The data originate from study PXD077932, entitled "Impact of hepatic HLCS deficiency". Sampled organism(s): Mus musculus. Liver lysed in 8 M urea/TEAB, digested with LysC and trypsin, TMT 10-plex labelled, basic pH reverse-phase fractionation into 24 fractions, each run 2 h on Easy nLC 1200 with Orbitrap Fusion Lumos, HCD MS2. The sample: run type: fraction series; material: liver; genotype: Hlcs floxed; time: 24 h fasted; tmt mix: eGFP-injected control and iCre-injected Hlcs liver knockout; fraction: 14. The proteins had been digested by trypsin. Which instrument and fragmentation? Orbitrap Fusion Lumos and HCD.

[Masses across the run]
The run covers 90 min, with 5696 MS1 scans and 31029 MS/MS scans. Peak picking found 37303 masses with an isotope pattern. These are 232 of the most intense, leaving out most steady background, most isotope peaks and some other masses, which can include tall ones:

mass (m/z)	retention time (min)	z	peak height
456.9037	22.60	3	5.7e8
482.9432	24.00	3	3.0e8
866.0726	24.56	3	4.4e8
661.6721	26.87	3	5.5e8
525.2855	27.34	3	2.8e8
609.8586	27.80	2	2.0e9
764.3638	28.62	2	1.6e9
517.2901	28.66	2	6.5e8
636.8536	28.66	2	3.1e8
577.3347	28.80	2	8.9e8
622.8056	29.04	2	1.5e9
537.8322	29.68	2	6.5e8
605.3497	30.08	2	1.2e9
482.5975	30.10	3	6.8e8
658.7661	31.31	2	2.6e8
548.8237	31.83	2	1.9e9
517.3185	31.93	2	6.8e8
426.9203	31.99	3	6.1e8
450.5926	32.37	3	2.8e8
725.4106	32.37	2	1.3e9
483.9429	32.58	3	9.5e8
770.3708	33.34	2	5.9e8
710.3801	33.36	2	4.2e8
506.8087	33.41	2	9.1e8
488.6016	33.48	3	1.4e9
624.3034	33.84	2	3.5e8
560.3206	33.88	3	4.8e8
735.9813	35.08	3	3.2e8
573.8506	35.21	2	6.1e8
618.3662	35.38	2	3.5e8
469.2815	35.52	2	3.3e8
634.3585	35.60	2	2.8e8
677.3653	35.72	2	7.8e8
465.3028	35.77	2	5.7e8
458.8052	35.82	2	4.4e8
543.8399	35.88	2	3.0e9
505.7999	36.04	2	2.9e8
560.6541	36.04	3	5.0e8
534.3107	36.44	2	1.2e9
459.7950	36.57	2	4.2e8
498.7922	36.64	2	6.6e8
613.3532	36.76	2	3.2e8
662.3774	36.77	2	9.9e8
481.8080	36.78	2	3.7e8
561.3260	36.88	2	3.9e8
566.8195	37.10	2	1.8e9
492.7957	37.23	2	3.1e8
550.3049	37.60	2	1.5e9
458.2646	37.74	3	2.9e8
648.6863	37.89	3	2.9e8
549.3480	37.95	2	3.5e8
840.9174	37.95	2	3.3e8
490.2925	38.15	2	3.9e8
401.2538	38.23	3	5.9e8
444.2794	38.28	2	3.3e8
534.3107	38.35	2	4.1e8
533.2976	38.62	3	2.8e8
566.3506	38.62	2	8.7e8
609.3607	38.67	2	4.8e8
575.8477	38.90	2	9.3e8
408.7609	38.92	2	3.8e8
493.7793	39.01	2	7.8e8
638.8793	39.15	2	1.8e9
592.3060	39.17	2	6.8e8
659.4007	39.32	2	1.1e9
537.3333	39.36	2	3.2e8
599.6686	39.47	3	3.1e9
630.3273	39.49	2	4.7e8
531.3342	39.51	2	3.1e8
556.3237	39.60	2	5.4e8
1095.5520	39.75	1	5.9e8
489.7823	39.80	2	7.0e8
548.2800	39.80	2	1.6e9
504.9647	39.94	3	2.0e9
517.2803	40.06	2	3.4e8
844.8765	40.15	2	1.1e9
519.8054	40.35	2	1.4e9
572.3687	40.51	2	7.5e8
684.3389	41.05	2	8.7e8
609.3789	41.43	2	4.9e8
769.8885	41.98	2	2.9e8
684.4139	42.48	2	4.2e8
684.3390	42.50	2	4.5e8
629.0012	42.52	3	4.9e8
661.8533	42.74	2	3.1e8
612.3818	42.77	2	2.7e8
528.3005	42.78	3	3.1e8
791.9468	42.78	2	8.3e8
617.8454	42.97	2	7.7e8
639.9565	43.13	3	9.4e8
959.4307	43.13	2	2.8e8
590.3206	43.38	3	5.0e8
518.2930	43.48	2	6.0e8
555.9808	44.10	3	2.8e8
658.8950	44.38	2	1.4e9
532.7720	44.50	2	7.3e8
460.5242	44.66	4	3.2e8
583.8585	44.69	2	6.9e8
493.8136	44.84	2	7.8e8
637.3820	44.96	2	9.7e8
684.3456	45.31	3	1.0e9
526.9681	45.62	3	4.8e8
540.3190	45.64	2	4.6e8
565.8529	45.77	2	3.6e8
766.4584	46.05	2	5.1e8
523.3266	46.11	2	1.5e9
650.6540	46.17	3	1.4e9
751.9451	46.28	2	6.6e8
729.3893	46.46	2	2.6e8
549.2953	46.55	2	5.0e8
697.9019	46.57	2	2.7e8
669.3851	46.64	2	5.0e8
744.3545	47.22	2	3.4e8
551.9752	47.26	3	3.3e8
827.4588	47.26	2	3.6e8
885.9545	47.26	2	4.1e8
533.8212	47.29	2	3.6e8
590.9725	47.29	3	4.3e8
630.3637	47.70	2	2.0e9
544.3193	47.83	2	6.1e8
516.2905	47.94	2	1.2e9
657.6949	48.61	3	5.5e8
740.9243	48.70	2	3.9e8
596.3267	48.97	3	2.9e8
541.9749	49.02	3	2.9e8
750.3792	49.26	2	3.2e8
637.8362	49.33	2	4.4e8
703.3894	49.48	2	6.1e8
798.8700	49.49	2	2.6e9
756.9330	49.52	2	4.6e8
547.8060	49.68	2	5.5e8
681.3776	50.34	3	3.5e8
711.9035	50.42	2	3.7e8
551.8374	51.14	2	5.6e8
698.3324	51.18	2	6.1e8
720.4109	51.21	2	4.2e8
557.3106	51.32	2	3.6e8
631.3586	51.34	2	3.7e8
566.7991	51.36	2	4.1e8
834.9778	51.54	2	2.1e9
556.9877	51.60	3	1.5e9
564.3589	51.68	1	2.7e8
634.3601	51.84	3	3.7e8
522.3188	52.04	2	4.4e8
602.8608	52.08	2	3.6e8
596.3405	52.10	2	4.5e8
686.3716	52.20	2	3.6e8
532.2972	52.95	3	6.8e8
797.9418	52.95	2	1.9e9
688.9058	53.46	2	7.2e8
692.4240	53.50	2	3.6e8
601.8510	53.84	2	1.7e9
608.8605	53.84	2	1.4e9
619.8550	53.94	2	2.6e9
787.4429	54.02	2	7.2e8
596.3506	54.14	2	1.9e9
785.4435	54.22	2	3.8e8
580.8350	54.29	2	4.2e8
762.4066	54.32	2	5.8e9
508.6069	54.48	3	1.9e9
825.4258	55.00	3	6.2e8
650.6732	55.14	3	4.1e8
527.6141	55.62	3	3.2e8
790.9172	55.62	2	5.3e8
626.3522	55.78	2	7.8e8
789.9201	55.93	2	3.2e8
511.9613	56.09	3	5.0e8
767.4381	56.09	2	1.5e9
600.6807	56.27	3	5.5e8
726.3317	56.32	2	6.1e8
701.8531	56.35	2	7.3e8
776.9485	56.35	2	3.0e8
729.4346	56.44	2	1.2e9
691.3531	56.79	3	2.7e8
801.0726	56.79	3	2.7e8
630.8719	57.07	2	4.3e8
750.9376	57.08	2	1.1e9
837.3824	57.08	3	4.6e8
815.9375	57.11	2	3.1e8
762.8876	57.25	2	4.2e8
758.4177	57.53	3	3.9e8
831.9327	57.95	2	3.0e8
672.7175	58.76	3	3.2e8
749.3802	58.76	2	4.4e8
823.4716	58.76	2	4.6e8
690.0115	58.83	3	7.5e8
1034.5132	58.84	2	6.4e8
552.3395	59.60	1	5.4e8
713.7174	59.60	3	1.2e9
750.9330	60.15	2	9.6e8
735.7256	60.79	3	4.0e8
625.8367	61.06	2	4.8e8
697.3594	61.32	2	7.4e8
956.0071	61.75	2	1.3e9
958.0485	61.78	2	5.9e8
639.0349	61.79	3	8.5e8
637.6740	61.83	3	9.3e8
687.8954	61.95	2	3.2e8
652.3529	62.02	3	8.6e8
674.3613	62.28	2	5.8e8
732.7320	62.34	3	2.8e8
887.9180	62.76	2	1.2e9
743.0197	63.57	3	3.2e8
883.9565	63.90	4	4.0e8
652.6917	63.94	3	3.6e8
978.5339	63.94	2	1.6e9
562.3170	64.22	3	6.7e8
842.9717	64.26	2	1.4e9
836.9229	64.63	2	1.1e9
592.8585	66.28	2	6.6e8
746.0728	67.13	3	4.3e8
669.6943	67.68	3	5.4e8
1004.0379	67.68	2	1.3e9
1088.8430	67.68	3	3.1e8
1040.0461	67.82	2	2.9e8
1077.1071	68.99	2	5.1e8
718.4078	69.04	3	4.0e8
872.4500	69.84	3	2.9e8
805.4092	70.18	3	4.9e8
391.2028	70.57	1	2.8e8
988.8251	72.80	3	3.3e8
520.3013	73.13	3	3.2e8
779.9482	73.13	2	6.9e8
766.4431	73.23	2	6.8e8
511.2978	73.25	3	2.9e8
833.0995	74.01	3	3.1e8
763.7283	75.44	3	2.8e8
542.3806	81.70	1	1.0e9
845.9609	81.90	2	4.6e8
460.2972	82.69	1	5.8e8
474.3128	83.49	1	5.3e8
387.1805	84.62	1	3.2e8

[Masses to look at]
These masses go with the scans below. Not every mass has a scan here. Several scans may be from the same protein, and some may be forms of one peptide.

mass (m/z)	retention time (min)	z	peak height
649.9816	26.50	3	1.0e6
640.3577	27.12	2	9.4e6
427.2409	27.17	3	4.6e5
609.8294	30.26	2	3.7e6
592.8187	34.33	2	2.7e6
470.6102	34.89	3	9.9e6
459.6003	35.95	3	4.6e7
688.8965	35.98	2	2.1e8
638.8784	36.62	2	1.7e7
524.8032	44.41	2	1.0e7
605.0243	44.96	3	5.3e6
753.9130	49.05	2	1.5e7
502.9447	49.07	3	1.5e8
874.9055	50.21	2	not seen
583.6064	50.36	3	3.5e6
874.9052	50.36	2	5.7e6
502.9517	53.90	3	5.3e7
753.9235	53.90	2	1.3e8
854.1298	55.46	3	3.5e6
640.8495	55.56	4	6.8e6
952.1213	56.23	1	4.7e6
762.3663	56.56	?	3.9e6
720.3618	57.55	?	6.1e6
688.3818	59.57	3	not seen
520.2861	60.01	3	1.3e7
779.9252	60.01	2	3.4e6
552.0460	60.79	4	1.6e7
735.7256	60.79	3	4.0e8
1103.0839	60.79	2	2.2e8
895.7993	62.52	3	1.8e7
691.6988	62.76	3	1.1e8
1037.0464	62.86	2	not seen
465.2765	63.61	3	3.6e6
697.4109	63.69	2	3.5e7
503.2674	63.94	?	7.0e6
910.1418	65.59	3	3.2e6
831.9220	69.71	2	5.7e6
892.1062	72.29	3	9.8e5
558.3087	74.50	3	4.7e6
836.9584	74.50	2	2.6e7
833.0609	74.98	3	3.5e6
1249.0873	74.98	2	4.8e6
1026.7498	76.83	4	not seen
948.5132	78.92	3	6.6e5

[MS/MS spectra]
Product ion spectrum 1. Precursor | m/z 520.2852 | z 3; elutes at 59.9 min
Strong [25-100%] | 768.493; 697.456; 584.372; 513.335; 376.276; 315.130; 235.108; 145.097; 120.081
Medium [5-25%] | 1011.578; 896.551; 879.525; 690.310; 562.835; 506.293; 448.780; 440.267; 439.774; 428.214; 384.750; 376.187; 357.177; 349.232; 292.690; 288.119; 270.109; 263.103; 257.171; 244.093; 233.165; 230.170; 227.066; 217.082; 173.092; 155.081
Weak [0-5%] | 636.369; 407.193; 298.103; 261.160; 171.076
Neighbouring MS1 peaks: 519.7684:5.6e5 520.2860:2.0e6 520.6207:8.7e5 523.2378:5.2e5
Ion assignments: 120.081 -> imm(F), 145.097 -> a2, 155.081 -> b2-H2O, 173.092 -> b2, 217.082 -> int. TD, 230.170 -> cleaved tag, 233.165 -> int. FI-CO, 235.108 -> int. DF-CO, 244.093 -> int. DQ, 257.171 -> y2^2+, 261.160 -> int. FI, 263.103 -> int. DF, 270.109 -> b3-H2O, 288.119 -> b3, 292.690 -> y3^2+, 315.130 -> int. DQA, 349.232 -> y4^2+, 357.177 -> int. IDQ, 376.187 -> int. DFI, 376.276 -> y1, 384.750 -> y5^2+, 428.214 -> int. IDQA, 440.267 -> y6-NH3^2+, 448.780 -> y6^2+, 506.293 -> y7^2+, 513.335 -> y2, 562.835 -> y8^2+, 584.372 -> y3, 636.369 -> y9^2+, 697.456 -> y4, 768.493 -> y5, 879.525 -> y6-NH3, 896.551 -> y6, 1011.578 -> y7
Leading candidate: ATDFIDQALAHK[TMT6plex]
Conf.: high, 99%

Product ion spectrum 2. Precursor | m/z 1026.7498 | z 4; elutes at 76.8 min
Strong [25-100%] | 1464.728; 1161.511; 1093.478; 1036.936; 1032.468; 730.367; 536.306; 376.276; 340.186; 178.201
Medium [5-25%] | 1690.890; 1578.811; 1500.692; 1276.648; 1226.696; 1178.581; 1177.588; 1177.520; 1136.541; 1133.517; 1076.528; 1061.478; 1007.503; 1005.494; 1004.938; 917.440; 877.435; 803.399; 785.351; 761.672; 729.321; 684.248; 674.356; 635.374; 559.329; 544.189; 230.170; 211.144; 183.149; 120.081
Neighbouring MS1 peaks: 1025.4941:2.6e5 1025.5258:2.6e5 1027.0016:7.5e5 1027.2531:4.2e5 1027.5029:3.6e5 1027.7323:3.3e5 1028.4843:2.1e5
Ion assignments: 120.081 -> imm(F), 183.149 -> int. PI-CO, 211.144 -> int. PI, 230.170 -> cleaved tag, 340.186 -> int. EPI, 544.189 -> int. PSEDD, 559.329 -> b3, 674.356 -> b4, 730.367 -> y7, 803.399 -> b5, 877.435 -> y8, 917.440 -> b6, 1005.494 -> y9, 1032.468 -> b7, 1076.528 -> y10, 1133.517 -> a8, 1161.511 -> b8, 1177.588 -> y11, 1178.581 -> y11 M+1, 1276.648 -> y12, 1464.728 -> y14, 1500.692 -> b11, 1690.890 -> y16
Leading candidate: [TMT6plex]-VTEDENDEPIEIPSEDDGTVLLSTVTAQFPGAC[Carbamidomethyl]GLR
Conf.: fairly high, 90%

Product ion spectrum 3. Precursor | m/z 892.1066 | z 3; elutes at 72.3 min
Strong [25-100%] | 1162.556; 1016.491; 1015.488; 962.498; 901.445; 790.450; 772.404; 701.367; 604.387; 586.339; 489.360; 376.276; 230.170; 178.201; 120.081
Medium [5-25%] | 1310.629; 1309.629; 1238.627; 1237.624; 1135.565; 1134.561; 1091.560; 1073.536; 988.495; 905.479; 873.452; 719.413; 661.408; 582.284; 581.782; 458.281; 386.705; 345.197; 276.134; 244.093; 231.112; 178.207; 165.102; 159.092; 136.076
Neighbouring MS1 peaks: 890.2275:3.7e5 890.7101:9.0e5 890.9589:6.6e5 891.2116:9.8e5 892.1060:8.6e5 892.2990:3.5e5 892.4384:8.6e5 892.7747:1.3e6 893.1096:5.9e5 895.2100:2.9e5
Ion assignments: 120.081 -> imm(F), 230.170 -> cleaved tag, 244.093 -> int. QD, 276.134 -> int. FQ, 345.197 -> b1, 376.276 -> y1, 458.281 -> b2, 489.360 -> y2, 586.339 -> b3, 604.387 -> y3, 701.367 -> b4, 719.413 -> y4, 772.404 -> b5, 790.450 -> y5, 873.452 -> a6, 901.445 -> b6, 905.479 -> y6, 962.498 -> y7, 1015.488 -> b7, 1016.491 -> b7 M+1, 1073.536 -> y8-NH3, 1134.561 -> a8, 1135.565 -> a8 M+1, 1162.556 -> b8, 1237.624 -> y9, 1238.627 -> y9 M+1, 1309.629 -> b9
Leading candidate: [TMT6plex]-DLQDAENFFQFQGDADDLK[TMT6plex]
Conf.: high, 99%

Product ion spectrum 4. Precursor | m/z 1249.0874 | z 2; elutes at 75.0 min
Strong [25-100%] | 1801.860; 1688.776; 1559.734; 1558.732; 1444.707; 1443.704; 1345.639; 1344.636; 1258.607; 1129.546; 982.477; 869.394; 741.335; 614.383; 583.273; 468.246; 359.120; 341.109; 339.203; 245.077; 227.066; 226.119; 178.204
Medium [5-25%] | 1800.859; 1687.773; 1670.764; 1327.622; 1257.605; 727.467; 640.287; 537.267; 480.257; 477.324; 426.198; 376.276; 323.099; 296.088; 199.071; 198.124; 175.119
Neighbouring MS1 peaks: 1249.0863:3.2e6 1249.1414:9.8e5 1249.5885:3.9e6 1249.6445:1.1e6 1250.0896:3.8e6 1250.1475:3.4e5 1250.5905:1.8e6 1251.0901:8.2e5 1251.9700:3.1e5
Ion assignments: 175.119 -> y1, 198.124 -> int. PQ-CO, 226.119 -> int. PQ, 227.066 -> b2-H2O, 245.077 -> b2, 339.203 -> int. IPQ, 341.109 -> b3-H2O, 359.120 -> b3, 468.246 -> int. PQLE, 480.257 -> y4, 583.273 -> int. PQLED, 640.287 -> y5, 741.335 -> y6, 869.394 -> y7, 982.477 -> y8, 1129.546 -> y9, 1257.605 -> y10, 1258.607 -> y10 M+1, 1344.636 -> y11, 1345.639 -> y11 M+1, 1443.704 -> y12, 1444.707 -> y12 M+1, 1558.732 -> y13, 1559.734 -> y13 M+1, 1687.773 -> y14, 1800.859 -> y15
Leading candidate: EDNIPQLEDVSQFLQTC[Carbamidomethyl]TGFR
Conf.: high, 99%

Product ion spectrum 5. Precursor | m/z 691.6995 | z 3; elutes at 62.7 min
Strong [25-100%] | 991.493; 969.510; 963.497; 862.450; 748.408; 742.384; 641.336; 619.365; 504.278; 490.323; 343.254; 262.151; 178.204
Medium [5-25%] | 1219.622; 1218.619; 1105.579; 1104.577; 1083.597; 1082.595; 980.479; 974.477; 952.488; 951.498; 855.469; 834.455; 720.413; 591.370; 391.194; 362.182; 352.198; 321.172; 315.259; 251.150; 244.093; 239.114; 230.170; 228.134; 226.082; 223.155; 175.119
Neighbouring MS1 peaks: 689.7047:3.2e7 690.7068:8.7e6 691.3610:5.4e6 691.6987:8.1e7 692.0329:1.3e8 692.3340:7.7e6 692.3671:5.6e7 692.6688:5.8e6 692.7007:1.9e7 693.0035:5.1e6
Ion assignments: 175.119 -> y1, 223.155 -> int. HI-CO, 226.082 -> int. EN-H2O, 228.134 -> int. IN, 230.170 -> cleaved tag, 239.114 -> int. TH, 244.093 -> int. EN, 251.150 -> int. HI, 262.151 -> y2, 315.259 -> a1, 321.172 -> y5^2+, 343.254 -> b1, 352.198 -> int. LTH, 391.194 -> y3, 490.323 -> b2, 504.278 -> y4, 591.370 -> a3, 619.365 -> b3, 641.336 -> y5, 720.413 -> a4, 742.384 -> y6, 748.408 -> b4, 834.455 -> a5, 855.469 -> y7, 862.450 -> b5, 951.498 -> y8-H2O, 952.488 -> y8-NH3, 963.497 -> a6, 969.510 -> y8, 991.493 -> b6, 1082.595 -> y9, 1083.597 -> y9 M+1, 1104.577 -> b7, 1105.579 -> b7 M+1, 1218.619 -> b8, 1219.622 -> b8 M+1
Leading candidate: [TMT6plex]-LFEENEINLTHIESR
Conf.: high, 99%

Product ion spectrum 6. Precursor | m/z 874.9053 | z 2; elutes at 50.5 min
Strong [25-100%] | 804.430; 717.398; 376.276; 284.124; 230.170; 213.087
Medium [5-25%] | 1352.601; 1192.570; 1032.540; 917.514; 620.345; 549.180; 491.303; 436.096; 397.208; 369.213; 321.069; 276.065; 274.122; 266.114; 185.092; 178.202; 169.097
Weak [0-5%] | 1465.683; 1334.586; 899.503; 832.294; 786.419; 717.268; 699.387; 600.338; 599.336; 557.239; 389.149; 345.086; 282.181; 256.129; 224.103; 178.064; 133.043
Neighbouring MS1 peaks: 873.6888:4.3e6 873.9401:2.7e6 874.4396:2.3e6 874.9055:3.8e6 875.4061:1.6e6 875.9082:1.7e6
Ion assignments: 133.043 -> imm(C(cam)), 169.097 -> int. PA, 185.092 -> a2, 213.087 -> b2, 230.170 -> cleaved tag, 256.129 -> a3, 266.114 -> b3-H2O, 274.122 -> int. LC[Carbamidomethyl], 276.065 -> int. C[Carbamidomethyl]D, 282.181 -> int. PAL, 284.124 -> b3, 321.069 -> int. C[Carbamidomethyl]C[Carbamidomethyl], 369.213 -> a4, 376.276 -> y1, 389.149 -> int. C[Carbamidomethyl]DL, 397.208 -> b4, 436.096 -> int. C[Carbamidomethyl]C[Carbamidomethyl]D, 491.303 -> y2, 549.180 -> int. LC[Carbamidomethyl]C[Carbamidomethyl]D, 557.239 -> b5, 620.345 -> y3, 699.387 -> y4-H2O, 717.268 -> b6, 717.398 -> y4, 786.419 -> y5-H2O, 804.430 -> y5, 832.294 -> b7, 899.503 -> y6-H2O, 917.514 -> y6, 1032.540 -> y7, 1192.570 -> y8, 1334.586 -> y9-H2O, 1352.601 -> y9, 1465.683 -> y10
Leading candidate: DPALC[Carbamidomethyl]C[Carbamidomethyl]DLSPEDK[TMT6plex]
Conf.: high, 99%

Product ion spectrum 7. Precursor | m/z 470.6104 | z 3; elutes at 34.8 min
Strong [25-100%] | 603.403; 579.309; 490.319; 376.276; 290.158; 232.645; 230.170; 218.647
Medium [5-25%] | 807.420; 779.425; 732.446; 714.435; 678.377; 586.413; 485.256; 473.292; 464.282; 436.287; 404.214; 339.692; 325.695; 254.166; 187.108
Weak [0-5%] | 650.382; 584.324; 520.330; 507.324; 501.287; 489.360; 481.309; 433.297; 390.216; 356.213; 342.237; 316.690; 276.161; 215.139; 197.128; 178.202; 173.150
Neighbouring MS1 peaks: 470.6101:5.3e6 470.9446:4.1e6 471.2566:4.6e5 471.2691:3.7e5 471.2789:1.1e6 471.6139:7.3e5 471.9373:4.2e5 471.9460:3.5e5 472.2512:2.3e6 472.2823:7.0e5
Ion assignments: 230.170 -> cleaved tag, 232.645 -> b2^2+, 290.158 -> b3^2+, 339.692 -> b4^2+, 376.276 -> y1, 404.214 -> b5^2+, 436.287 -> a2, 464.282 -> b2, 473.292 -> y2-NH3, 490.319 -> y2, 579.309 -> b3, 603.403 -> y3, 650.382 -> a4, 678.377 -> b4, 714.435 -> y4-H2O, 732.446 -> y4, 779.425 -> a5, 807.420 -> b5
Leading candidate: [TMT6plex]-PHDVEINK[TMT6plex]
Conf.: high, 99%

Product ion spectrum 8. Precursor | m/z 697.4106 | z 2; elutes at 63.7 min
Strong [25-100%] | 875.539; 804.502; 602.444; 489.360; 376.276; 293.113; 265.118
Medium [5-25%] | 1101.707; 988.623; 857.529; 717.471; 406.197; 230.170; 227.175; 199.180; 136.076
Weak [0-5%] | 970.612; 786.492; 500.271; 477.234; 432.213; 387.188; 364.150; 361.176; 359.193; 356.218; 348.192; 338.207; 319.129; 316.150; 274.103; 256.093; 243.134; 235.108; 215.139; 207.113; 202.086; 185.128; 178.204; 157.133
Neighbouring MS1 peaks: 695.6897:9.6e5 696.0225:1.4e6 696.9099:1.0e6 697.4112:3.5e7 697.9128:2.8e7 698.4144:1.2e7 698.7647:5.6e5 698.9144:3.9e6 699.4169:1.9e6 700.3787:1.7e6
Ion assignments: 136.076 -> imm(Y), 157.133 -> int. IA-CO, 185.128 -> int. IA, 199.180 -> int. II-CO, 215.139 -> int. EI-CO, 227.175 -> int. II, 230.170 -> cleaved tag, 243.134 -> int. EI, 256.093 -> int. ASD-H2O, 265.118 -> a2, 274.103 -> int. ASD, 293.113 -> b2, 316.150 -> int. SDL, 338.207 -> int. EII-H2O, 356.218 -> int. EII, 376.276 -> y1, 387.188 -> int. IASD, 406.197 -> b3, 489.360 -> y2, 602.444 -> y3, 717.471 -> y4, 786.492 -> y5-H2O, 804.502 -> y5, 857.529 -> y6-H2O, 875.539 -> y6, 970.612 -> y7-H2O, 988.623 -> y7, 1101.707 -> y8
Leading candidate: YEIIASDLLK[TMT6plex]
Conf.: high, 99%

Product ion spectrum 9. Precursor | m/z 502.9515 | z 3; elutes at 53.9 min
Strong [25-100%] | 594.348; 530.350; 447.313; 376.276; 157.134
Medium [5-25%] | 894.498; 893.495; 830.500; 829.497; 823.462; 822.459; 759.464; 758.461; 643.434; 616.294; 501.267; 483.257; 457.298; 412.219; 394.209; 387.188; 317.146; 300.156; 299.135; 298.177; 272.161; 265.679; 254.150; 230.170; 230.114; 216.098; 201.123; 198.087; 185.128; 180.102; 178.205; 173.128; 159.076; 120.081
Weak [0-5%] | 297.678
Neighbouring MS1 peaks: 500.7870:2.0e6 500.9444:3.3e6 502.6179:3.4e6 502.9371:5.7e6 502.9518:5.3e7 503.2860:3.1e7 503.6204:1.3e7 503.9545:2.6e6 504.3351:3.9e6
Ion assignments: 157.134 -> a2, 159.076 -> int. TG, 173.128 -> int. SL-CO, 185.128 -> b2, 198.087 -> int. GAS-H2O, 201.123 -> int. SL, 216.098 -> int. GAS, 230.114 -> int. TGA, 230.170 -> cleaved tag, 254.150 -> int. ITG-H2O, 265.679 -> y3-CH4SO^2+, 272.161 -> int. ITG, 297.678 -> y3^2+, 300.156 -> int. LAD, 317.146 -> int. TGAS, 376.276 -> y1, 387.188 -> int. SLAD, 447.313 -> y2, 483.257 -> b6-H2O, 501.267 -> b6, 530.350 -> y3-CH4SO, 594.348 -> y3, 643.434 -> y4-CH4SO, 758.461 -> y5-CH4SO, 822.459 -> y5, 829.497 -> y6-CH4SO, 893.495 -> y6
Leading candidate: AITGASLADIM[Oxidation]AK[TMT6plex]
Conf.: high, 99%

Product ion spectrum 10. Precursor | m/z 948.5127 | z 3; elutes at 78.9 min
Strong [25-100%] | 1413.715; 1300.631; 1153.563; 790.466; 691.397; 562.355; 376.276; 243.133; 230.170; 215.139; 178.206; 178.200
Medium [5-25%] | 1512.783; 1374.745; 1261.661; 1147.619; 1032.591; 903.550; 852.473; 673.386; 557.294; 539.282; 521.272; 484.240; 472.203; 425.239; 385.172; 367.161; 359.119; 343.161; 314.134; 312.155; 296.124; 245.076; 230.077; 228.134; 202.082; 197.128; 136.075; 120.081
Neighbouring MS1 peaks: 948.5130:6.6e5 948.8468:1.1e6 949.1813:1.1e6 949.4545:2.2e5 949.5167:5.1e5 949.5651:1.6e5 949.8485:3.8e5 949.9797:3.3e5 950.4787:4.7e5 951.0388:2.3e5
Ion assignments: 202.082 -> int. NS, 215.139 -> a2, 228.134 -> int. LN, 230.077 -> int. ND, 230.170 -> cleaved tag, 243.133 -> b2, 245.076 -> int. DE, 343.161 -> int. IND, 359.119 -> int. NDE, 376.276 -> y1, 472.203 -> int. INDE, 539.282 -> b5-H2O, 557.294 -> b5, 562.355 -> y2, 673.386 -> y3-H2O, 691.397 -> y3, 790.466 -> y4, 903.550 -> y5, 1032.591 -> y6, 1147.619 -> y7, 1261.661 -> y8, 1374.745 -> y9
Leading candidate: ELLNSIELTQNTLINDELVEWK[TMT6plex]
Conf.: high, 99%

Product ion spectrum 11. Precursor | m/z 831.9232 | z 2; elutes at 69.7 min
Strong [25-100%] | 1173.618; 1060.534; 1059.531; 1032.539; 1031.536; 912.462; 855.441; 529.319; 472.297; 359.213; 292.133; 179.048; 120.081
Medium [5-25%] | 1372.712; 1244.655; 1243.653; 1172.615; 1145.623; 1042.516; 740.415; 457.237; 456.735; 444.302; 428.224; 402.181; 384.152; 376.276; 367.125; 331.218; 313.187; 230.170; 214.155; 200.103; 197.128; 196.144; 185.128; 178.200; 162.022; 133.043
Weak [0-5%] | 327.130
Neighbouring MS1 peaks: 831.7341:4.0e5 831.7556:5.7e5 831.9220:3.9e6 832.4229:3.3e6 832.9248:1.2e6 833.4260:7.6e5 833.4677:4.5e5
Ion assignments: 120.081 -> imm(F), 133.043 -> imm(C(cam)), 179.048 -> y1, 185.128 -> int. LA, 200.103 -> int. AQ, 230.170 -> cleaved tag, 292.133 -> y2, 313.187 -> int. LAQ, 327.130 -> int. PND, 331.218 -> a1, 359.213 -> b1, 384.152 -> int. GPND, 402.181 -> y3-H2O, 444.302 -> a2, 472.297 -> b2, 529.319 -> b3, 740.415 -> b5, 855.441 -> b6, 912.462 -> b7, 1031.536 -> a8, 1059.531 -> b8, 1172.615 -> b9, 1243.653 -> b10
Leading candidate: [TMT6plex]-EIGPNDGFLAQLC[Carbamidomethyl]
Conf.: high, 99%

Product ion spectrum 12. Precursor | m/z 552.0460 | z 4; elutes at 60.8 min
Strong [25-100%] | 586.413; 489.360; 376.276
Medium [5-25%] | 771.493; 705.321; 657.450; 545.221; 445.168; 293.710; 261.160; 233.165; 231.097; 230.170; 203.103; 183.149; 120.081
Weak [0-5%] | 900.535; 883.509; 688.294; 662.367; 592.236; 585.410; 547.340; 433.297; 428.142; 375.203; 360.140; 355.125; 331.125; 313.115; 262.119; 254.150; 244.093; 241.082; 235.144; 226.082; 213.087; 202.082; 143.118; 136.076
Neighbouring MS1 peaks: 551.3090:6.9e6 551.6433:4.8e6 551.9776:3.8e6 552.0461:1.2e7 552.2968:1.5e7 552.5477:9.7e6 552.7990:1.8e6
Ion assignments: 120.081 -> imm(F), 202.082 -> int. NS, 203.103 -> int. TE-CO, 213.087 -> int. TE-H2O, 226.082 -> int. EN-H2O, 230.170 -> cleaved tag, 231.097 -> int. TE, 233.165 -> a2, 244.093 -> int. EN, 261.160 -> b2, 262.119 -> int. FN, 293.710 -> y3^2+, 331.125 -> int. SGAD, 360.140 -> int. TEE, 375.203 -> b3, 376.276 -> y1, 489.360 -> y2, 586.413 -> y3, 657.450 -> y4, 688.294 -> b7-NH3, 705.321 -> b7, 771.493 -> y5, 883.509 -> y6-NH3, 900.535 -> y6
Leading candidate: IFNSGADLSGITEENAPLK[TMT6plex]
Conf.: high, 99%

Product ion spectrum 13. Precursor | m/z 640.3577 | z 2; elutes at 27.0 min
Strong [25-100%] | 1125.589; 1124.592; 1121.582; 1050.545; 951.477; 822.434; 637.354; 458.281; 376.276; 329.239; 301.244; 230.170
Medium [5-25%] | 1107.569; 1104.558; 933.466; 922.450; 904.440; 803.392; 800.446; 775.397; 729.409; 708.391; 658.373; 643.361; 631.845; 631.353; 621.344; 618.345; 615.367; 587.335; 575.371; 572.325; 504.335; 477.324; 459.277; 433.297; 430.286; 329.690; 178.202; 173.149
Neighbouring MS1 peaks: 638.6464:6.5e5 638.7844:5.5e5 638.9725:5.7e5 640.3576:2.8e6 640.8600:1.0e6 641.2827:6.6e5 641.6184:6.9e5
Ion assignments: 230.170 -> cleaved tag, 301.244 -> a1, 329.239 -> b1, 376.276 -> y1, 430.286 -> a2, 458.281 -> b2, 477.324 -> y2, 572.325 -> b3, 615.367 -> a4, 631.353 -> parent-H2O^2+, 631.845 -> parent-NH3^2+, 637.354 -> y3, 643.361 -> b4, 708.391 -> y4, 775.397 -> a5, 803.392 -> b5, 822.434 -> y5, 904.440 -> b6, 933.466 -> y6-H2O, 951.477 -> y6
Leading candidate: [TMT6plex]-VENAC[Carbamidomethyl]TK[TMT6plex]
Conf.: high, 99%
Looks chimeric with: [TMT6plex]-SAAQAAAQTNSNAAGK[TMT6plex] (3+), giving 433.297 -> y2, 459.277 -> b3, 504.335 -> y3, 575.371 -> y4, 587.335 -> b4, 658.373 -> b5, 729.409 -> b6, 800.446 -> b7

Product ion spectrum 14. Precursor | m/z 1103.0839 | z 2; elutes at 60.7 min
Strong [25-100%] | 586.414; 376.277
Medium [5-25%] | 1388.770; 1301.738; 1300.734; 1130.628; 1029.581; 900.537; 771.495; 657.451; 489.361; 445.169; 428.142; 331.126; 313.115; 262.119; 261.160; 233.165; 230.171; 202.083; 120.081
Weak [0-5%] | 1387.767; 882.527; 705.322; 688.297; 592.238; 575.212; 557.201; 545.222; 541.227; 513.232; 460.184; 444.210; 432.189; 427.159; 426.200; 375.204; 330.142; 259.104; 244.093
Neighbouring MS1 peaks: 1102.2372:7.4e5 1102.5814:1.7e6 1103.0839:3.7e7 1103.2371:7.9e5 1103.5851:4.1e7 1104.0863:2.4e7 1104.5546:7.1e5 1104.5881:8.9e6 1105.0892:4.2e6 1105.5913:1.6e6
Same neutral mass as scan 12, in a different charge state and at about the same time. Recurring here: that scan's b3, b7, y1, y2, y3, y4, y5 and y6.
Ion assignments: 120.081 -> imm(F), 202.083 -> int. NS, 230.171 -> cleaved tag, 233.165 -> a2, 244.093 -> int. EN, 259.104 -> int. NSG, 261.160 -> b2, 262.119 -> int. FN, 330.142 -> int. NSGA, 331.126 -> int. SGAD, 375.204 -> b3, 376.277 -> y1, 489.361 -> y2, 586.414 -> y3, 657.451 -> y4, 688.297 -> b7-NH3, 705.322 -> b7, 771.495 -> y5, 882.527 -> y6-H2O, 900.537 -> y6, 1029.581 -> y7, 1130.628 -> y8, 1300.734 -> y10, 1301.738 -> y10 M+1, 1387.767 -> y11, 1388.770 -> y11 M+1
Leading candidate: IFNSGADLSGITEENAPLK[TMT6plex]
Conf.: high, 99%

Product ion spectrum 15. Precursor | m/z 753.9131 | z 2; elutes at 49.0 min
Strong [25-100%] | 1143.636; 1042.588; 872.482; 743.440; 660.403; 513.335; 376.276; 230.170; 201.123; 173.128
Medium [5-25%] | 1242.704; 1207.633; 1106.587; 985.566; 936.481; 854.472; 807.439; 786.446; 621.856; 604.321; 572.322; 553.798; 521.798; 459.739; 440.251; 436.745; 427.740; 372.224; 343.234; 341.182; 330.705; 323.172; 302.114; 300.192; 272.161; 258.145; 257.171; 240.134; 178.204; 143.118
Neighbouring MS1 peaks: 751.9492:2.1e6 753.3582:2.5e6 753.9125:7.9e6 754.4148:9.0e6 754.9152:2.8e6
Ion assignments: 173.128 -> a2, 201.123 -> b2, 230.170 -> cleaved tag, 240.134 -> int. VTG-H2O, 258.145 -> int. VTG, 272.161 -> int. TGI, 300.192 -> b3, 376.276 -> y1, 440.251 -> b5-H2O, 459.739 -> y5-H2O^2+, 513.335 -> y2, 521.798 -> y7-CH4SO^2+, 553.798 -> y7^2+, 572.322 -> y8-CH4SO^2+, 604.321 -> y8^2+, 660.403 -> y3, 743.440 -> y4-CH4SO, 807.439 -> y4, 872.482 -> y5-CH4SO, 936.481 -> y5, 985.566 -> y6-CH4SO, 1042.588 -> y7-CH4SO, 1106.587 -> y7, 1143.636 -> y8-CH4SO, 1207.633 -> y8, 1242.704 -> y9-CH4SO
Leading candidate: TVVTGIEM[Oxidation]FHK[TMT6plex]
Conf.: high, 99%

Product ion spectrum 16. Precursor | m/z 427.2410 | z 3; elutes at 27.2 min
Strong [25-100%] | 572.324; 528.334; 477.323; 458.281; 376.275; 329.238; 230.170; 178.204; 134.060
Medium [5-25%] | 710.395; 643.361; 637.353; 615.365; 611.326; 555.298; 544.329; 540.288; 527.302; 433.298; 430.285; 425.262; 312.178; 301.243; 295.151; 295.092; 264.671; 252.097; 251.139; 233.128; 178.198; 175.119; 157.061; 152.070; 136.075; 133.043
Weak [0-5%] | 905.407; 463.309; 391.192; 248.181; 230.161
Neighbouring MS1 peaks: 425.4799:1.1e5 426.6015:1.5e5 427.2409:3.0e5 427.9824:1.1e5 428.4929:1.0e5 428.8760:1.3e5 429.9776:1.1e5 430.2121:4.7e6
Same neutral mass as scan 13, in a different charge state and at about the same time. Shared peaks include that scan's b1, b2, b3, b4, y1, y2 and y3.
Ion assignments: 133.043 -> imm(C(cam)), 230.161 -> y2-H2O^2+, 230.170 -> cleaved tag, 301.243 -> a1, 329.238 -> b1, 376.275 -> y1, 430.285 -> a2, 458.281 -> b2, 477.323 -> y2, 544.329 -> a3, 555.298 -> b3-NH3, 572.324 -> b3, 615.365 -> a4, 637.353 -> y3, 643.361 -> b4
Leading candidate: [TMT6plex]-VENAC[Carbamidomethyl]TK[TMT6plex]
Conf.: high, 98%

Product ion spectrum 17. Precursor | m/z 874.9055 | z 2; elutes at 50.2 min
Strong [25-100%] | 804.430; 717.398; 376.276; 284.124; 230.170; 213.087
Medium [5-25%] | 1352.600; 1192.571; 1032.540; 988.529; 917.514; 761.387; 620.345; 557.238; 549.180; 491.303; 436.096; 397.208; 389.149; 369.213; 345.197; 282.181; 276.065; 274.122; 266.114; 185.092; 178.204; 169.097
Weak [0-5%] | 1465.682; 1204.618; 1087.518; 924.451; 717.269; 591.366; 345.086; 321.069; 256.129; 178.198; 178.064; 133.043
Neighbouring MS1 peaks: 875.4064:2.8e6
Same precursor as scan 6 and at about the same time. Shared peaks include scan 6's y3, y4, y5, y6, y7, y8, y9 and y10.
Ion assignments: 133.043 -> imm(C(cam)), 169.097 -> int. PA, 185.092 -> a2, 213.087 -> b2, 230.170 -> cleaved tag, 256.129 -> a3, 266.114 -> b3-H2O, 274.122 -> int. LC[Carbamidomethyl], 276.065 -> int. C[Carbamidomethyl]D, 282.181 -> int. PAL, 284.124 -> b3, 321.069 -> int. C[Carbamidomethyl]C[Carbamidomethyl], 369.213 -> a4, 376.276 -> y1, 389.149 -> int. C[Carbamidomethyl]DL, 397.208 -> b4, 436.096 -> int. C[Carbamidomethyl]C[Carbamidomethyl]D, 491.303 -> y2, 549.180 -> int. LC[Carbamidomethyl]C[Carbamidomethyl]D, 557.238 -> b5, 620.345 -> y3, 717.269 -> b6, 717.398 -> y4, 804.430 -> y5, 917.514 -> y6, 1032.540 -> y7, 1192.571 -> y8, 1352.600 -> y9, 1465.682 -> y10
Leading candidate: DPALC[Carbamidomethyl]C[Carbamidomethyl]DLSPEDK[TMT6plex]
Conf.: high, 99%

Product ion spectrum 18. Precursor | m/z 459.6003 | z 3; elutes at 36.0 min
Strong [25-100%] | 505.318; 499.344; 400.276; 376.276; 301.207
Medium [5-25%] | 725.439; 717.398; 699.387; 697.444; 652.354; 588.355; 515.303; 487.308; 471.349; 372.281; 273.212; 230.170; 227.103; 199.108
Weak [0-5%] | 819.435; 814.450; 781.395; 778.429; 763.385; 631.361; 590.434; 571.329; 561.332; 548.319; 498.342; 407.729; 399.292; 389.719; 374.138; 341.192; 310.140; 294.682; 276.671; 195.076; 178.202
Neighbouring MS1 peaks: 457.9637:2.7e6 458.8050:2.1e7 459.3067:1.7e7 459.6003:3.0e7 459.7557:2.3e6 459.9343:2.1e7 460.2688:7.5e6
Ion assignments: 199.108 -> int. PE-CO, 227.103 -> int. PE, 230.170 -> cleaved tag, 273.212 -> a1, 301.207 -> b1, 372.281 -> a2, 374.138 -> int. PEM[Oxidation], 376.276 -> y1, 400.276 -> b2, 471.349 -> a3, 487.308 -> y2-H2O, 499.344 -> b3, 505.318 -> y2, 588.355 -> y3-CH4SO, 652.354 -> y3, 697.444 -> a5, 717.398 -> y4-CH4SO, 725.439 -> b5, 763.385 -> y4-H2O, 781.395 -> y4, 814.450 -> y5-CH4SO
Leading candidate: [TMT6plex]-AVVPEM[Oxidation]EK[TMT6plex]
Conf.: high, 99%

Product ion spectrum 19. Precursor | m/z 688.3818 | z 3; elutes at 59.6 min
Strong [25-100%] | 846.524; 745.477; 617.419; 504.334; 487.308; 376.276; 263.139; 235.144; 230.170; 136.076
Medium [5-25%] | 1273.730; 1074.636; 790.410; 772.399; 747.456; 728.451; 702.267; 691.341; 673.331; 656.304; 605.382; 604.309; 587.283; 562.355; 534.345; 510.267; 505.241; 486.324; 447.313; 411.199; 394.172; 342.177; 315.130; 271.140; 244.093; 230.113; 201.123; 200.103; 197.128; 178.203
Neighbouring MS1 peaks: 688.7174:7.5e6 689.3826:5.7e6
Ion assignments: 136.076 -> imm(Y), 200.103 -> int. AQ, 230.113 -> int. TQ, 230.170 -> cleaved tag, 235.144 -> a2, 244.093 -> int. QD, 263.139 -> b2, 271.140 -> int. VGN, 315.130 -> int. AQD, 342.177 -> int. VGNA, 376.276 -> y1, 486.324 -> y2-H2O, 487.308 -> y2-NH3, 504.334 -> y2, 587.283 -> b6-NH3, 604.309 -> b6, 617.419 -> y3, 673.331 -> b7-H2O, 691.341 -> b7, 728.451 -> y4-NH3, 745.477 -> y4, 772.399 -> b8-H2O, 790.410 -> b8, 846.524 -> y5, 1074.636 -> y7, 1273.730 -> y9
Leading candidate: VYVGNASVAQDITQLQK[TMT6plex]
Conf.: high, 99%

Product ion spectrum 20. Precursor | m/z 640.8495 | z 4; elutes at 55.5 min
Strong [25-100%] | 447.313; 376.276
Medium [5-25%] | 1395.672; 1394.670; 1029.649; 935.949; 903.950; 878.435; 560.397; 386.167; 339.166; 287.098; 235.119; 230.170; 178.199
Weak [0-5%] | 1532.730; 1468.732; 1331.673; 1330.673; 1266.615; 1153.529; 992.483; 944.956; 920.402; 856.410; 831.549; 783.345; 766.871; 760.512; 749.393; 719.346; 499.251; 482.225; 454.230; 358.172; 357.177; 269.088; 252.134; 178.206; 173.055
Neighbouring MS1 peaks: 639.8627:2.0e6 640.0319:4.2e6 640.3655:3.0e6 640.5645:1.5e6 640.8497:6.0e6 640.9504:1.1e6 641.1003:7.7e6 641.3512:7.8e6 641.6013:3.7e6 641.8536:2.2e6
Ion assignments: 173.055 -> b2, 230.170 -> cleaved tag, 235.119 -> int. HP, 269.088 -> b3-H2O, 287.098 -> b3, 357.177 -> int. PTAS, 358.172 -> a4, 376.276 -> y1, 386.167 -> b4, 447.313 -> y2, 482.225 -> b5-NH3, 499.251 -> b5, 560.397 -> y3, 749.393 -> b7, 760.512 -> y5, 831.549 -> y6, 856.410 -> b15-H2O^2+, 878.435 -> b8, 935.949 -> b17-NH3^2+, 992.483 -> b18-NH3^2+, 1029.649 -> y8, 1153.529 -> b10, 1266.615 -> b11, 1330.673 -> b12-CH4SO, 1331.673 -> b12-CH4SO M+1, 1394.670 -> b12, 1395.672 -> b12 M+1
Leading candidate: DGNVLLHEM[Oxidation]QIQHPTASLIAK[TMT6plex]
Conf.: high, 98%

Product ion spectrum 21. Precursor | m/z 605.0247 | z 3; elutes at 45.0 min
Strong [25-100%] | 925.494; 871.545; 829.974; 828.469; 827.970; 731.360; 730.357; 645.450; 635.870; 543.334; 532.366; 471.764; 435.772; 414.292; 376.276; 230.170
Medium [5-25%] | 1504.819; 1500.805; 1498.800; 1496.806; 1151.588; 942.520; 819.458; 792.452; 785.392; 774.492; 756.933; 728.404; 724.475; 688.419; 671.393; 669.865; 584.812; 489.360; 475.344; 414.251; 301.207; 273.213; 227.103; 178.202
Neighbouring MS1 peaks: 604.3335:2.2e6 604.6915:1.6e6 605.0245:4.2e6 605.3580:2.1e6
Ion assignments: 227.103 -> int. PE, 230.170 -> cleaved tag, 273.213 -> a1, 301.207 -> b1, 376.276 -> y1, 414.251 -> b5^2+, 414.292 -> b2, 471.764 -> b6^2+, 475.344 -> y2, 532.366 -> y3, 543.334 -> b3, 584.812 -> b8^2+, 635.870 -> y9^2+, 645.450 -> y4, 669.865 -> b10^2+, 671.393 -> b4, 756.933 -> y11^2+, 774.492 -> y5, 871.545 -> y6, 925.494 -> b6-NH3, 942.520 -> b6, 1151.588 -> b8-NH3
Leading candidate: [TMT6plex]-ALEQRDPELGVK[TMT6plex]
Conf.: high, 99%

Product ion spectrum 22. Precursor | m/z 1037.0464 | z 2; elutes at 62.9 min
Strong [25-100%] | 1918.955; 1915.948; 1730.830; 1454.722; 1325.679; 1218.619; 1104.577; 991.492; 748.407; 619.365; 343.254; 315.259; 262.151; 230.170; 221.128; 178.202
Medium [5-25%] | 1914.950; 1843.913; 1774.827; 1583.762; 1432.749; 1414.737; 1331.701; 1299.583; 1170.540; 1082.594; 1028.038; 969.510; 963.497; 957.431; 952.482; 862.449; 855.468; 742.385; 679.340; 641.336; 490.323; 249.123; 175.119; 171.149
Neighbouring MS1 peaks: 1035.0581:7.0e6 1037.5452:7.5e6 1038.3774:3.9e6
Same neutral mass as scan 5, in a different charge state and at about the same time. Recurring here: that scan's b8, y1, y2, y5, y6, y7, y8 and y9.
Ion assignments: 175.119 -> y1, 230.170 -> cleaved tag, 262.151 -> y2, 315.259 -> a1, 343.254 -> b1, 490.323 -> b2, 619.365 -> b3, 641.336 -> y5, 742.385 -> y6, 748.407 -> b4, 855.468 -> y7, 862.449 -> b5, 952.482 -> y8-NH3, 963.497 -> a6, 969.510 -> y8, 991.492 -> b6, 1028.038 -> parent-H2O^2+, 1082.594 -> y9, 1104.577 -> b7, 1218.619 -> b8, 1325.679 -> y11, 1331.701 -> b9, 1414.737 -> b10-H2O, 1432.749 -> b10, 1454.722 -> y12, 1583.762 -> y13, 1730.830 -> y14
Leading candidate: [TMT6plex]-LFEENEINLTHIESR
Conf.: high, 99%

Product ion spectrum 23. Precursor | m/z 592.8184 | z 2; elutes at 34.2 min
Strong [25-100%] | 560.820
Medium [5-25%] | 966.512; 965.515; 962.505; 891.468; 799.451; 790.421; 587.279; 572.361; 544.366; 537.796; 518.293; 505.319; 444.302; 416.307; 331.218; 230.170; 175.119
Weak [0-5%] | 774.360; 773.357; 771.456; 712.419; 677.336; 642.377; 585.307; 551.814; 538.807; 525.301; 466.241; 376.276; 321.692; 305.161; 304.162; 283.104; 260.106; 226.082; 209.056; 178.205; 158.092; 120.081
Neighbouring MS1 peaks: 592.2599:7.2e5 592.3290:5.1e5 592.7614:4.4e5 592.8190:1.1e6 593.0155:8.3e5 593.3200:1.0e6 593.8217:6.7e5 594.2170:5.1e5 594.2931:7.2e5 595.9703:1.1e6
Ion assignments: 120.081 -> imm(F), 158.092 -> y1-NH3, 175.119 -> y1, 230.170 -> cleaved tag, 305.161 -> y2-NH3, 331.218 -> b1, 416.307 -> a2, 444.302 -> b2, 466.241 -> y4, 544.366 -> a3, 560.820 -> parent-CH4SO^2+, 572.361 -> b3, 677.336 -> y6-CH4SO, 712.419 -> b5-CH4SO, 790.421 -> y7-CH4SO, 799.451 -> b6-CH4SO
Leading candidate: [TMT6plex]-TIQM[Oxidation]GSFR
Conf.: high, 99%

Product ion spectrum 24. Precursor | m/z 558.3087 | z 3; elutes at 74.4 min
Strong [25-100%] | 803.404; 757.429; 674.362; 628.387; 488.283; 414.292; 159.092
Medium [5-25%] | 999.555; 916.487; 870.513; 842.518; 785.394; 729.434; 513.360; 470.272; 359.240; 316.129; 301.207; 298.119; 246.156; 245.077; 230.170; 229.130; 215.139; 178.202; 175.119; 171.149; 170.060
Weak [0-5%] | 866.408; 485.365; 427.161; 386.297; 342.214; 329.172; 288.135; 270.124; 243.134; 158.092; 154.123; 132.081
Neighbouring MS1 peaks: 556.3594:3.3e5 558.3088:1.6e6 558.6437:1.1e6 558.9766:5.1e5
Ion assignments: 158.092 -> y1-NH3, 159.092 -> imm(W), 175.119 -> y1, 215.139 -> int. EL-CO, 229.130 -> y2-NH3, 230.170 -> cleaved tag, 243.134 -> int. EL, 245.077 -> int. DE, 246.156 -> y2, 288.135 -> int. EW-CO, 298.119 -> int. EW-H2O, 301.207 -> b1, 316.129 -> int. EW, 329.172 -> y5-NH3^2+, 342.214 -> y3-NH3, 359.240 -> y3, 386.297 -> a2, 414.292 -> b2, 470.272 -> y4-H2O, 485.365 -> a3, 488.283 -> y4, 513.360 -> b3, 628.387 -> b4, 674.362 -> y5, 729.434 -> a5, 757.429 -> b5, 785.394 -> y6-H2O, 803.404 -> y6, 842.518 -> a6, 870.513 -> b6, 916.487 -> y7, 999.555 -> b7
Leading candidate: [TMT6plex]-ALVDELEWEIAR
Conf.: high, 99%

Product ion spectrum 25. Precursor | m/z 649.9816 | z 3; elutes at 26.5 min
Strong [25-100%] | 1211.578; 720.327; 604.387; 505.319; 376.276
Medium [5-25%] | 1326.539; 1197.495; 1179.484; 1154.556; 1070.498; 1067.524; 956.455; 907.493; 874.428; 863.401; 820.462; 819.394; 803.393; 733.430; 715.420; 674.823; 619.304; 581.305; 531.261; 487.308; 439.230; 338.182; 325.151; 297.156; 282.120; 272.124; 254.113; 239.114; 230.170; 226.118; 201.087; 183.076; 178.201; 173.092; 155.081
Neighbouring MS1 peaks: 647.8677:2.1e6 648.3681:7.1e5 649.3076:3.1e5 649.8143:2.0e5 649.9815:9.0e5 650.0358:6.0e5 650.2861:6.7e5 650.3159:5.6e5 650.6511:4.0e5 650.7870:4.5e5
Ion assignments: 173.092 -> a2, 183.076 -> b2-H2O, 201.087 -> b2, 230.170 -> cleaved tag, 254.113 -> b3-H2O, 272.124 -> b3, 282.120 -> int. GSH, 325.151 -> b4-H2O, 376.276 -> y1, 487.308 -> y2-H2O, 505.319 -> y2, 604.387 -> y3, 674.823 -> y10^2+, 715.420 -> y4-H2O, 733.430 -> y4, 803.393 -> y13^2+, 820.462 -> y5, 863.401 -> b10-H2O, 874.428 -> y15^2+, 907.493 -> y6, 1067.524 -> y7, 1154.556 -> y8, 1197.495 -> b13-H2O, 1211.578 -> y9, 1326.539 -> b14-H2O
Leading candidate: EAAALGSHGSC[Carbamidomethyl]SSEVEK[TMT6plex]
Conf.: high, 99%

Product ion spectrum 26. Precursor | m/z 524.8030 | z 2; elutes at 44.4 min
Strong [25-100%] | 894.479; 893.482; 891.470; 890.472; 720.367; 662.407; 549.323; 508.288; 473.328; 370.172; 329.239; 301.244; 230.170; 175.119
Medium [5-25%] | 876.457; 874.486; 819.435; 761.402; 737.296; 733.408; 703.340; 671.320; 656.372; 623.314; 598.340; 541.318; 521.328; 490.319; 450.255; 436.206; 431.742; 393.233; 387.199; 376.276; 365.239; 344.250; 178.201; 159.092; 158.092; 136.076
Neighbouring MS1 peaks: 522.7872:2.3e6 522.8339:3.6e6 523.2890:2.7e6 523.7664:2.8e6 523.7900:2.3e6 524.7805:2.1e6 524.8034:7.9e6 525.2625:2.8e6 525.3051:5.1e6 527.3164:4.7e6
Ion assignments: 136.076 -> imm(Y), 158.092 -> y1-NH3, 175.119 -> y1, 230.170 -> cleaved tag, 365.239 -> a1, 370.172 -> y3-NH3, 387.199 -> y3, 393.233 -> b1, 450.255 -> b2, 521.328 -> a3, 549.323 -> b3, 656.372 -> y6, 662.407 -> b4, 874.486 -> b6
Leading candidate: [TMT6plex]-YGVLPDR
Conf.: fairly high, 95%

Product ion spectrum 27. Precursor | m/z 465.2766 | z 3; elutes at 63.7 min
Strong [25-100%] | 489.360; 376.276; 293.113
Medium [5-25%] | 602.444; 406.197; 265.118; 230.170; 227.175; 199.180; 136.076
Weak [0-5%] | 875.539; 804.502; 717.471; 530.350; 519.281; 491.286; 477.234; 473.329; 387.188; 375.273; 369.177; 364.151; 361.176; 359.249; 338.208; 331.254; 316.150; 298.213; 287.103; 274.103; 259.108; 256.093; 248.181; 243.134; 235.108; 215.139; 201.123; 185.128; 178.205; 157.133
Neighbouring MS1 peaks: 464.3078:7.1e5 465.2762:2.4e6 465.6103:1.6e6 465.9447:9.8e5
Same neutral mass as scan 8, in a different charge state and at about the same time. Recurring here: scan 8's b2, b3, y1, y2, y3, y4, y5 and y6.
Ion assignments: 136.076 -> imm(Y), 157.133 -> int. IA-CO, 185.128 -> int. IA, 199.180 -> int. II-CO, 215.139 -> int. EI-CO, 227.175 -> int. II, 230.170 -> cleaved tag, 243.134 -> int. EI, 256.093 -> int. ASD-H2O, 265.118 -> a2, 274.103 -> int. ASD, 293.113 -> b2, 298.213 -> int. IIA, 316.150 -> int. SDL, 359.249 -> y1-NH3, 376.276 -> y1, 387.188 -> int. IASD, 406.197 -> b3, 489.360 -> y2, 491.286 -> a4, 519.281 -> b4, 602.444 -> y3, 717.471 -> y4, 804.502 -> y5, 875.539 -> y6
Leading candidate: YEIIASDLLK[TMT6plex]
Conf.: high, 99%

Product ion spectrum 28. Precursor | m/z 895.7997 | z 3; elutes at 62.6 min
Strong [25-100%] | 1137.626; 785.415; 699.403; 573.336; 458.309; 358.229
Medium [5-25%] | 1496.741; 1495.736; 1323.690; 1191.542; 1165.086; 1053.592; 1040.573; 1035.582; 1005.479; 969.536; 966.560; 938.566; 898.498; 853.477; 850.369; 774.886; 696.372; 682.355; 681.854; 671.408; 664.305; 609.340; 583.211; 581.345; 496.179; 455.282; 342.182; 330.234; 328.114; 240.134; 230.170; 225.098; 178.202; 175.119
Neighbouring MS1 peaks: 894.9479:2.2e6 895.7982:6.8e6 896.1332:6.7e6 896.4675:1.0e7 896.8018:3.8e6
Ion assignments: 175.119 -> y1, 225.098 -> int. SH, 230.170 -> cleaved tag, 240.134 -> int. PAA, 328.114 -> int. PDD, 330.234 -> a1, 342.182 -> int. PPF, 358.229 -> b1, 455.282 -> b2, 458.309 -> y4, 573.336 -> y5, 609.340 -> int. PPFPGL, 671.408 -> a4, 681.854 -> b11^2+, 682.355 -> b11^2+ M+1, 699.403 -> b4, 774.886 -> b13^2+, 785.415 -> y7, 853.477 -> b6, 898.498 -> y8, 938.566 -> a7, 966.560 -> b7, 969.536 -> y9, 1035.582 -> b8-H2O, 1040.573 -> y10, 1053.592 -> b8, 1137.626 -> y11, 1323.690 -> y13, 1495.736 -> y15, 1496.741 -> y15 M+1
Leading candidate: [TMT6plex]-QPPFPGLSHGDADPAALPDDVALR
Conf.: high, 99%

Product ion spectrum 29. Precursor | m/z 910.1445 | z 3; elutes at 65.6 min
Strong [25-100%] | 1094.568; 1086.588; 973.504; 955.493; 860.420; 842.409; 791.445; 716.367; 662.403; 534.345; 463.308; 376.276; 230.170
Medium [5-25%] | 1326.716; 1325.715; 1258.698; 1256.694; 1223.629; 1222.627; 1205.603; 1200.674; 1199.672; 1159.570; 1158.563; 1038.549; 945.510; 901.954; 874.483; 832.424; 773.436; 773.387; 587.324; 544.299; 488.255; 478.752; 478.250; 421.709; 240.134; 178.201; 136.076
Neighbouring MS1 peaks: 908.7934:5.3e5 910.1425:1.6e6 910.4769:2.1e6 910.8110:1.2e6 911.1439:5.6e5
Ion assignments: 136.076 -> imm(Y), 230.170 -> cleaved tag, 376.276 -> y1, 463.308 -> y2, 488.255 -> b2, 534.345 -> y3, 587.324 -> b3, 662.403 -> y4, 716.367 -> b4, 773.387 -> b5, 773.436 -> y5-H2O, 791.445 -> y5, 832.424 -> a6, 842.409 -> b6-H2O, 860.420 -> b6, 874.483 -> y6-CH4SO, 945.510 -> a7, 955.493 -> b7-H2O, 973.504 -> b7, 1086.588 -> b8, 1094.568 -> y8-CH4SO, 1158.563 -> y8, 1159.570 -> y8 M+1, 1199.672 -> b9, 1200.674 -> b9 M+1, 1222.627 -> y9-CH4SO, 1223.629 -> y9-CH4SO M+1, 1256.694 -> b10, 1325.715 -> b11-H2O
Leading candidate: [TMT6plex]-EEVEGSLLLGSVQGYM[Oxidation]EQASK[TMT6plex]
Conf.: high, 99%

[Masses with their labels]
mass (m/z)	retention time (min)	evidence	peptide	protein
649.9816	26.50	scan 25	EAAALGSHGSC[Carbamidomethyl]SSEVEK[TMT6plex]	Atp6v1g1
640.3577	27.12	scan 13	[TMT6plex]-VENAC[Carbamidomethyl]TK[TMT6plex]	Vcl
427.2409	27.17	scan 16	[TMT6plex]-VENAC[Carbamidomethyl]TK[TMT6plex]	Vcl
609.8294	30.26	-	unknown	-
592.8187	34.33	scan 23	[TMT6plex]-TIQM[Oxidation]GSFR	Cnpy2
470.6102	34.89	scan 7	[TMT6plex]-PHDVEINK[TMT6plex]	Vapb
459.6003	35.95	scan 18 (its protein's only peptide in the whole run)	[TMT6plex]-AVVPEM[Oxidation]EK[TMT6plex]	Dhrs4 (rests on one peptide)
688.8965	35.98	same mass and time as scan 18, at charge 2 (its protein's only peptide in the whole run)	[TMT6plex]-AVVPEM[Oxidation]EK[TMT6plex]	Dhrs4 (rests on one peptide)
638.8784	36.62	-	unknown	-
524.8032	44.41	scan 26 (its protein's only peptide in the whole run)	[TMT6plex]-YGVLPDR	Igbp1 (rests on one peptide)
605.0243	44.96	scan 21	[TMT6plex]-ALEQRDPELGVK[TMT6plex]	Tufm
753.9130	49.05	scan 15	TVVTGIEM[Oxidation]FHK[TMT6plex]	Tufm
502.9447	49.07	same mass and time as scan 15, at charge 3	TVVTGIEM[Oxidation]FHK[TMT6plex]	Tufm
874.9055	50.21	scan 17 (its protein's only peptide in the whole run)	DPALC[Carbamidomethyl]C[Carbamidomethyl]DLSPEDK[TMT6plex]	Ecm1 (rests on one peptide)
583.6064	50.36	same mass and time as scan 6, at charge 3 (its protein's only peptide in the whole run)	DPALC[Carbamidomethyl]C[Carbamidomethyl]DLSPEDK[TMT6plex]	Ecm1 (rests on one peptide)
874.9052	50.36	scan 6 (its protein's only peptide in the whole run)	DPALC[Carbamidomethyl]C[Carbamidomethyl]DLSPEDK[TMT6plex]	Ecm1 (rests on one peptide)
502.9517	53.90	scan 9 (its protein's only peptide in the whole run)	AITGASLADIM[Oxidation]AK[TMT6plex]	Rpl24 (rests on one peptide)
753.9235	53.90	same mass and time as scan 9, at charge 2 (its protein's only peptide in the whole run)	AITGASLADIM[Oxidation]AK[TMT6plex]	Rpl24 (rests on one peptide)
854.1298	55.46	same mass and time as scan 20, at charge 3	DGNVLLHEM[Oxidation]QIQHPTASLIAK[TMT6plex]	Cct6a (or a close relative)
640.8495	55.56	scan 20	DGNVLLHEM[Oxidation]QIQHPTASLIAK[TMT6plex]	Cct6a (or a close relative)
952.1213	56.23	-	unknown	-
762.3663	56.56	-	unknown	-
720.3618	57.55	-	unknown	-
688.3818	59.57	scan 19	VYVGNASVAQDITQLQK[TMT6plex]	Dusp3
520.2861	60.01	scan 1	ATDFIDQALAHK[TMT6plex]	Dusp3
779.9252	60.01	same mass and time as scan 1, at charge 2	ATDFIDQALAHK[TMT6plex]	Dusp3
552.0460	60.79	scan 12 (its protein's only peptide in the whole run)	IFNSGADLSGITEENAPLK[TMT6plex]	Serpina1e (rests on one peptide)
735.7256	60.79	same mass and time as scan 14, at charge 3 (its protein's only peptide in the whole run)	IFNSGADLSGITEENAPLK[TMT6plex]	Serpina1e (rests on one peptide)
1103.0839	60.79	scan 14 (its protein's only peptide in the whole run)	IFNSGADLSGITEENAPLK[TMT6plex]	Serpina1e (rests on one peptide)
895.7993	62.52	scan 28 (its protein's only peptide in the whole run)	[TMT6plex]-QPPFPGLSHGDADPAALPDDVALR	Nudt19 (rests on one peptide)
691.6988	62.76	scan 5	[TMT6plex]-LFEENEINLTHIESR	Pah
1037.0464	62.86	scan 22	[TMT6plex]-LFEENEINLTHIESR	Pah
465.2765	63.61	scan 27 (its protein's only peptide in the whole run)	YEIIASDLLK[TMT6plex]	Ugt1a6 (rests on one peptide)
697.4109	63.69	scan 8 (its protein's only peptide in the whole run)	YEIIASDLLK[TMT6plex]	Ugt1a6 (rests on one peptide)
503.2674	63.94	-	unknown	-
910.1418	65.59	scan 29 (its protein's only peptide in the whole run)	[TMT6plex]-EEVEGSLLLGSVQGYM[Oxidation]EQASK[TMT6plex]	Apoc3 (rests on one peptide)
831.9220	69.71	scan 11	[TMT6plex]-EIGPNDGFLAQLC[Carbamidomethyl]	Dusp3
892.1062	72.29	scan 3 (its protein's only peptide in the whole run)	[TMT6plex]-DLQDAENFFQFQGDADDLK[TMT6plex]	Sptb (rests on one peptide)
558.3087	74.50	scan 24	[TMT6plex]-ALVDELEWEIAR	Cnpy2
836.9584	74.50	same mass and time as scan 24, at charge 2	[TMT6plex]-ALVDELEWEIAR	Cnpy2
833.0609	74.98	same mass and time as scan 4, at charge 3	EDNIPQLEDVSQFLQTC[Carbamidomethyl]TGFR	Pah
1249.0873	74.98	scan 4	EDNIPQLEDVSQFLQTC[Carbamidomethyl]TGFR	Pah
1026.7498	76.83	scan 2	[TMT6plex]-VTEDENDEPIEIPSEDDGTVLLSTVTAQFPGAC[Carbamidomethyl]GLR	Tardbp
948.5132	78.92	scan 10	ELLNSIELTQNTLINDELVEWK[TMT6plex]	Stat1

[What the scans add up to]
- Scans 1, 11 and 19: 3 peptides of Dual specificity protein phosphatase 3 (Dusp3, Q9D7X3). These scans cover residues 37-53, 105-116 and 159-171 of its 185 residues.
- Scans 4, 5 and 22: 2 peptides of Phenylalanine-4-hydroxylase (Pah, P16331). These scans cover residues 54-68 and 221-241 of its 453 residues.
- Scans 15 and 21: 2 peptides of Elongation factor Tu, mitochondrial (Tufm, Q8BFR5). These scans cover residues 223-234 and 301-311 of its 452 residues.
- Scans 23 and 24: 2 peptides of Protein canopy homolog 2 (Cnpy2, Q9QXT0). These scans cover residues 33-44 and 50-57 of its 182 residues.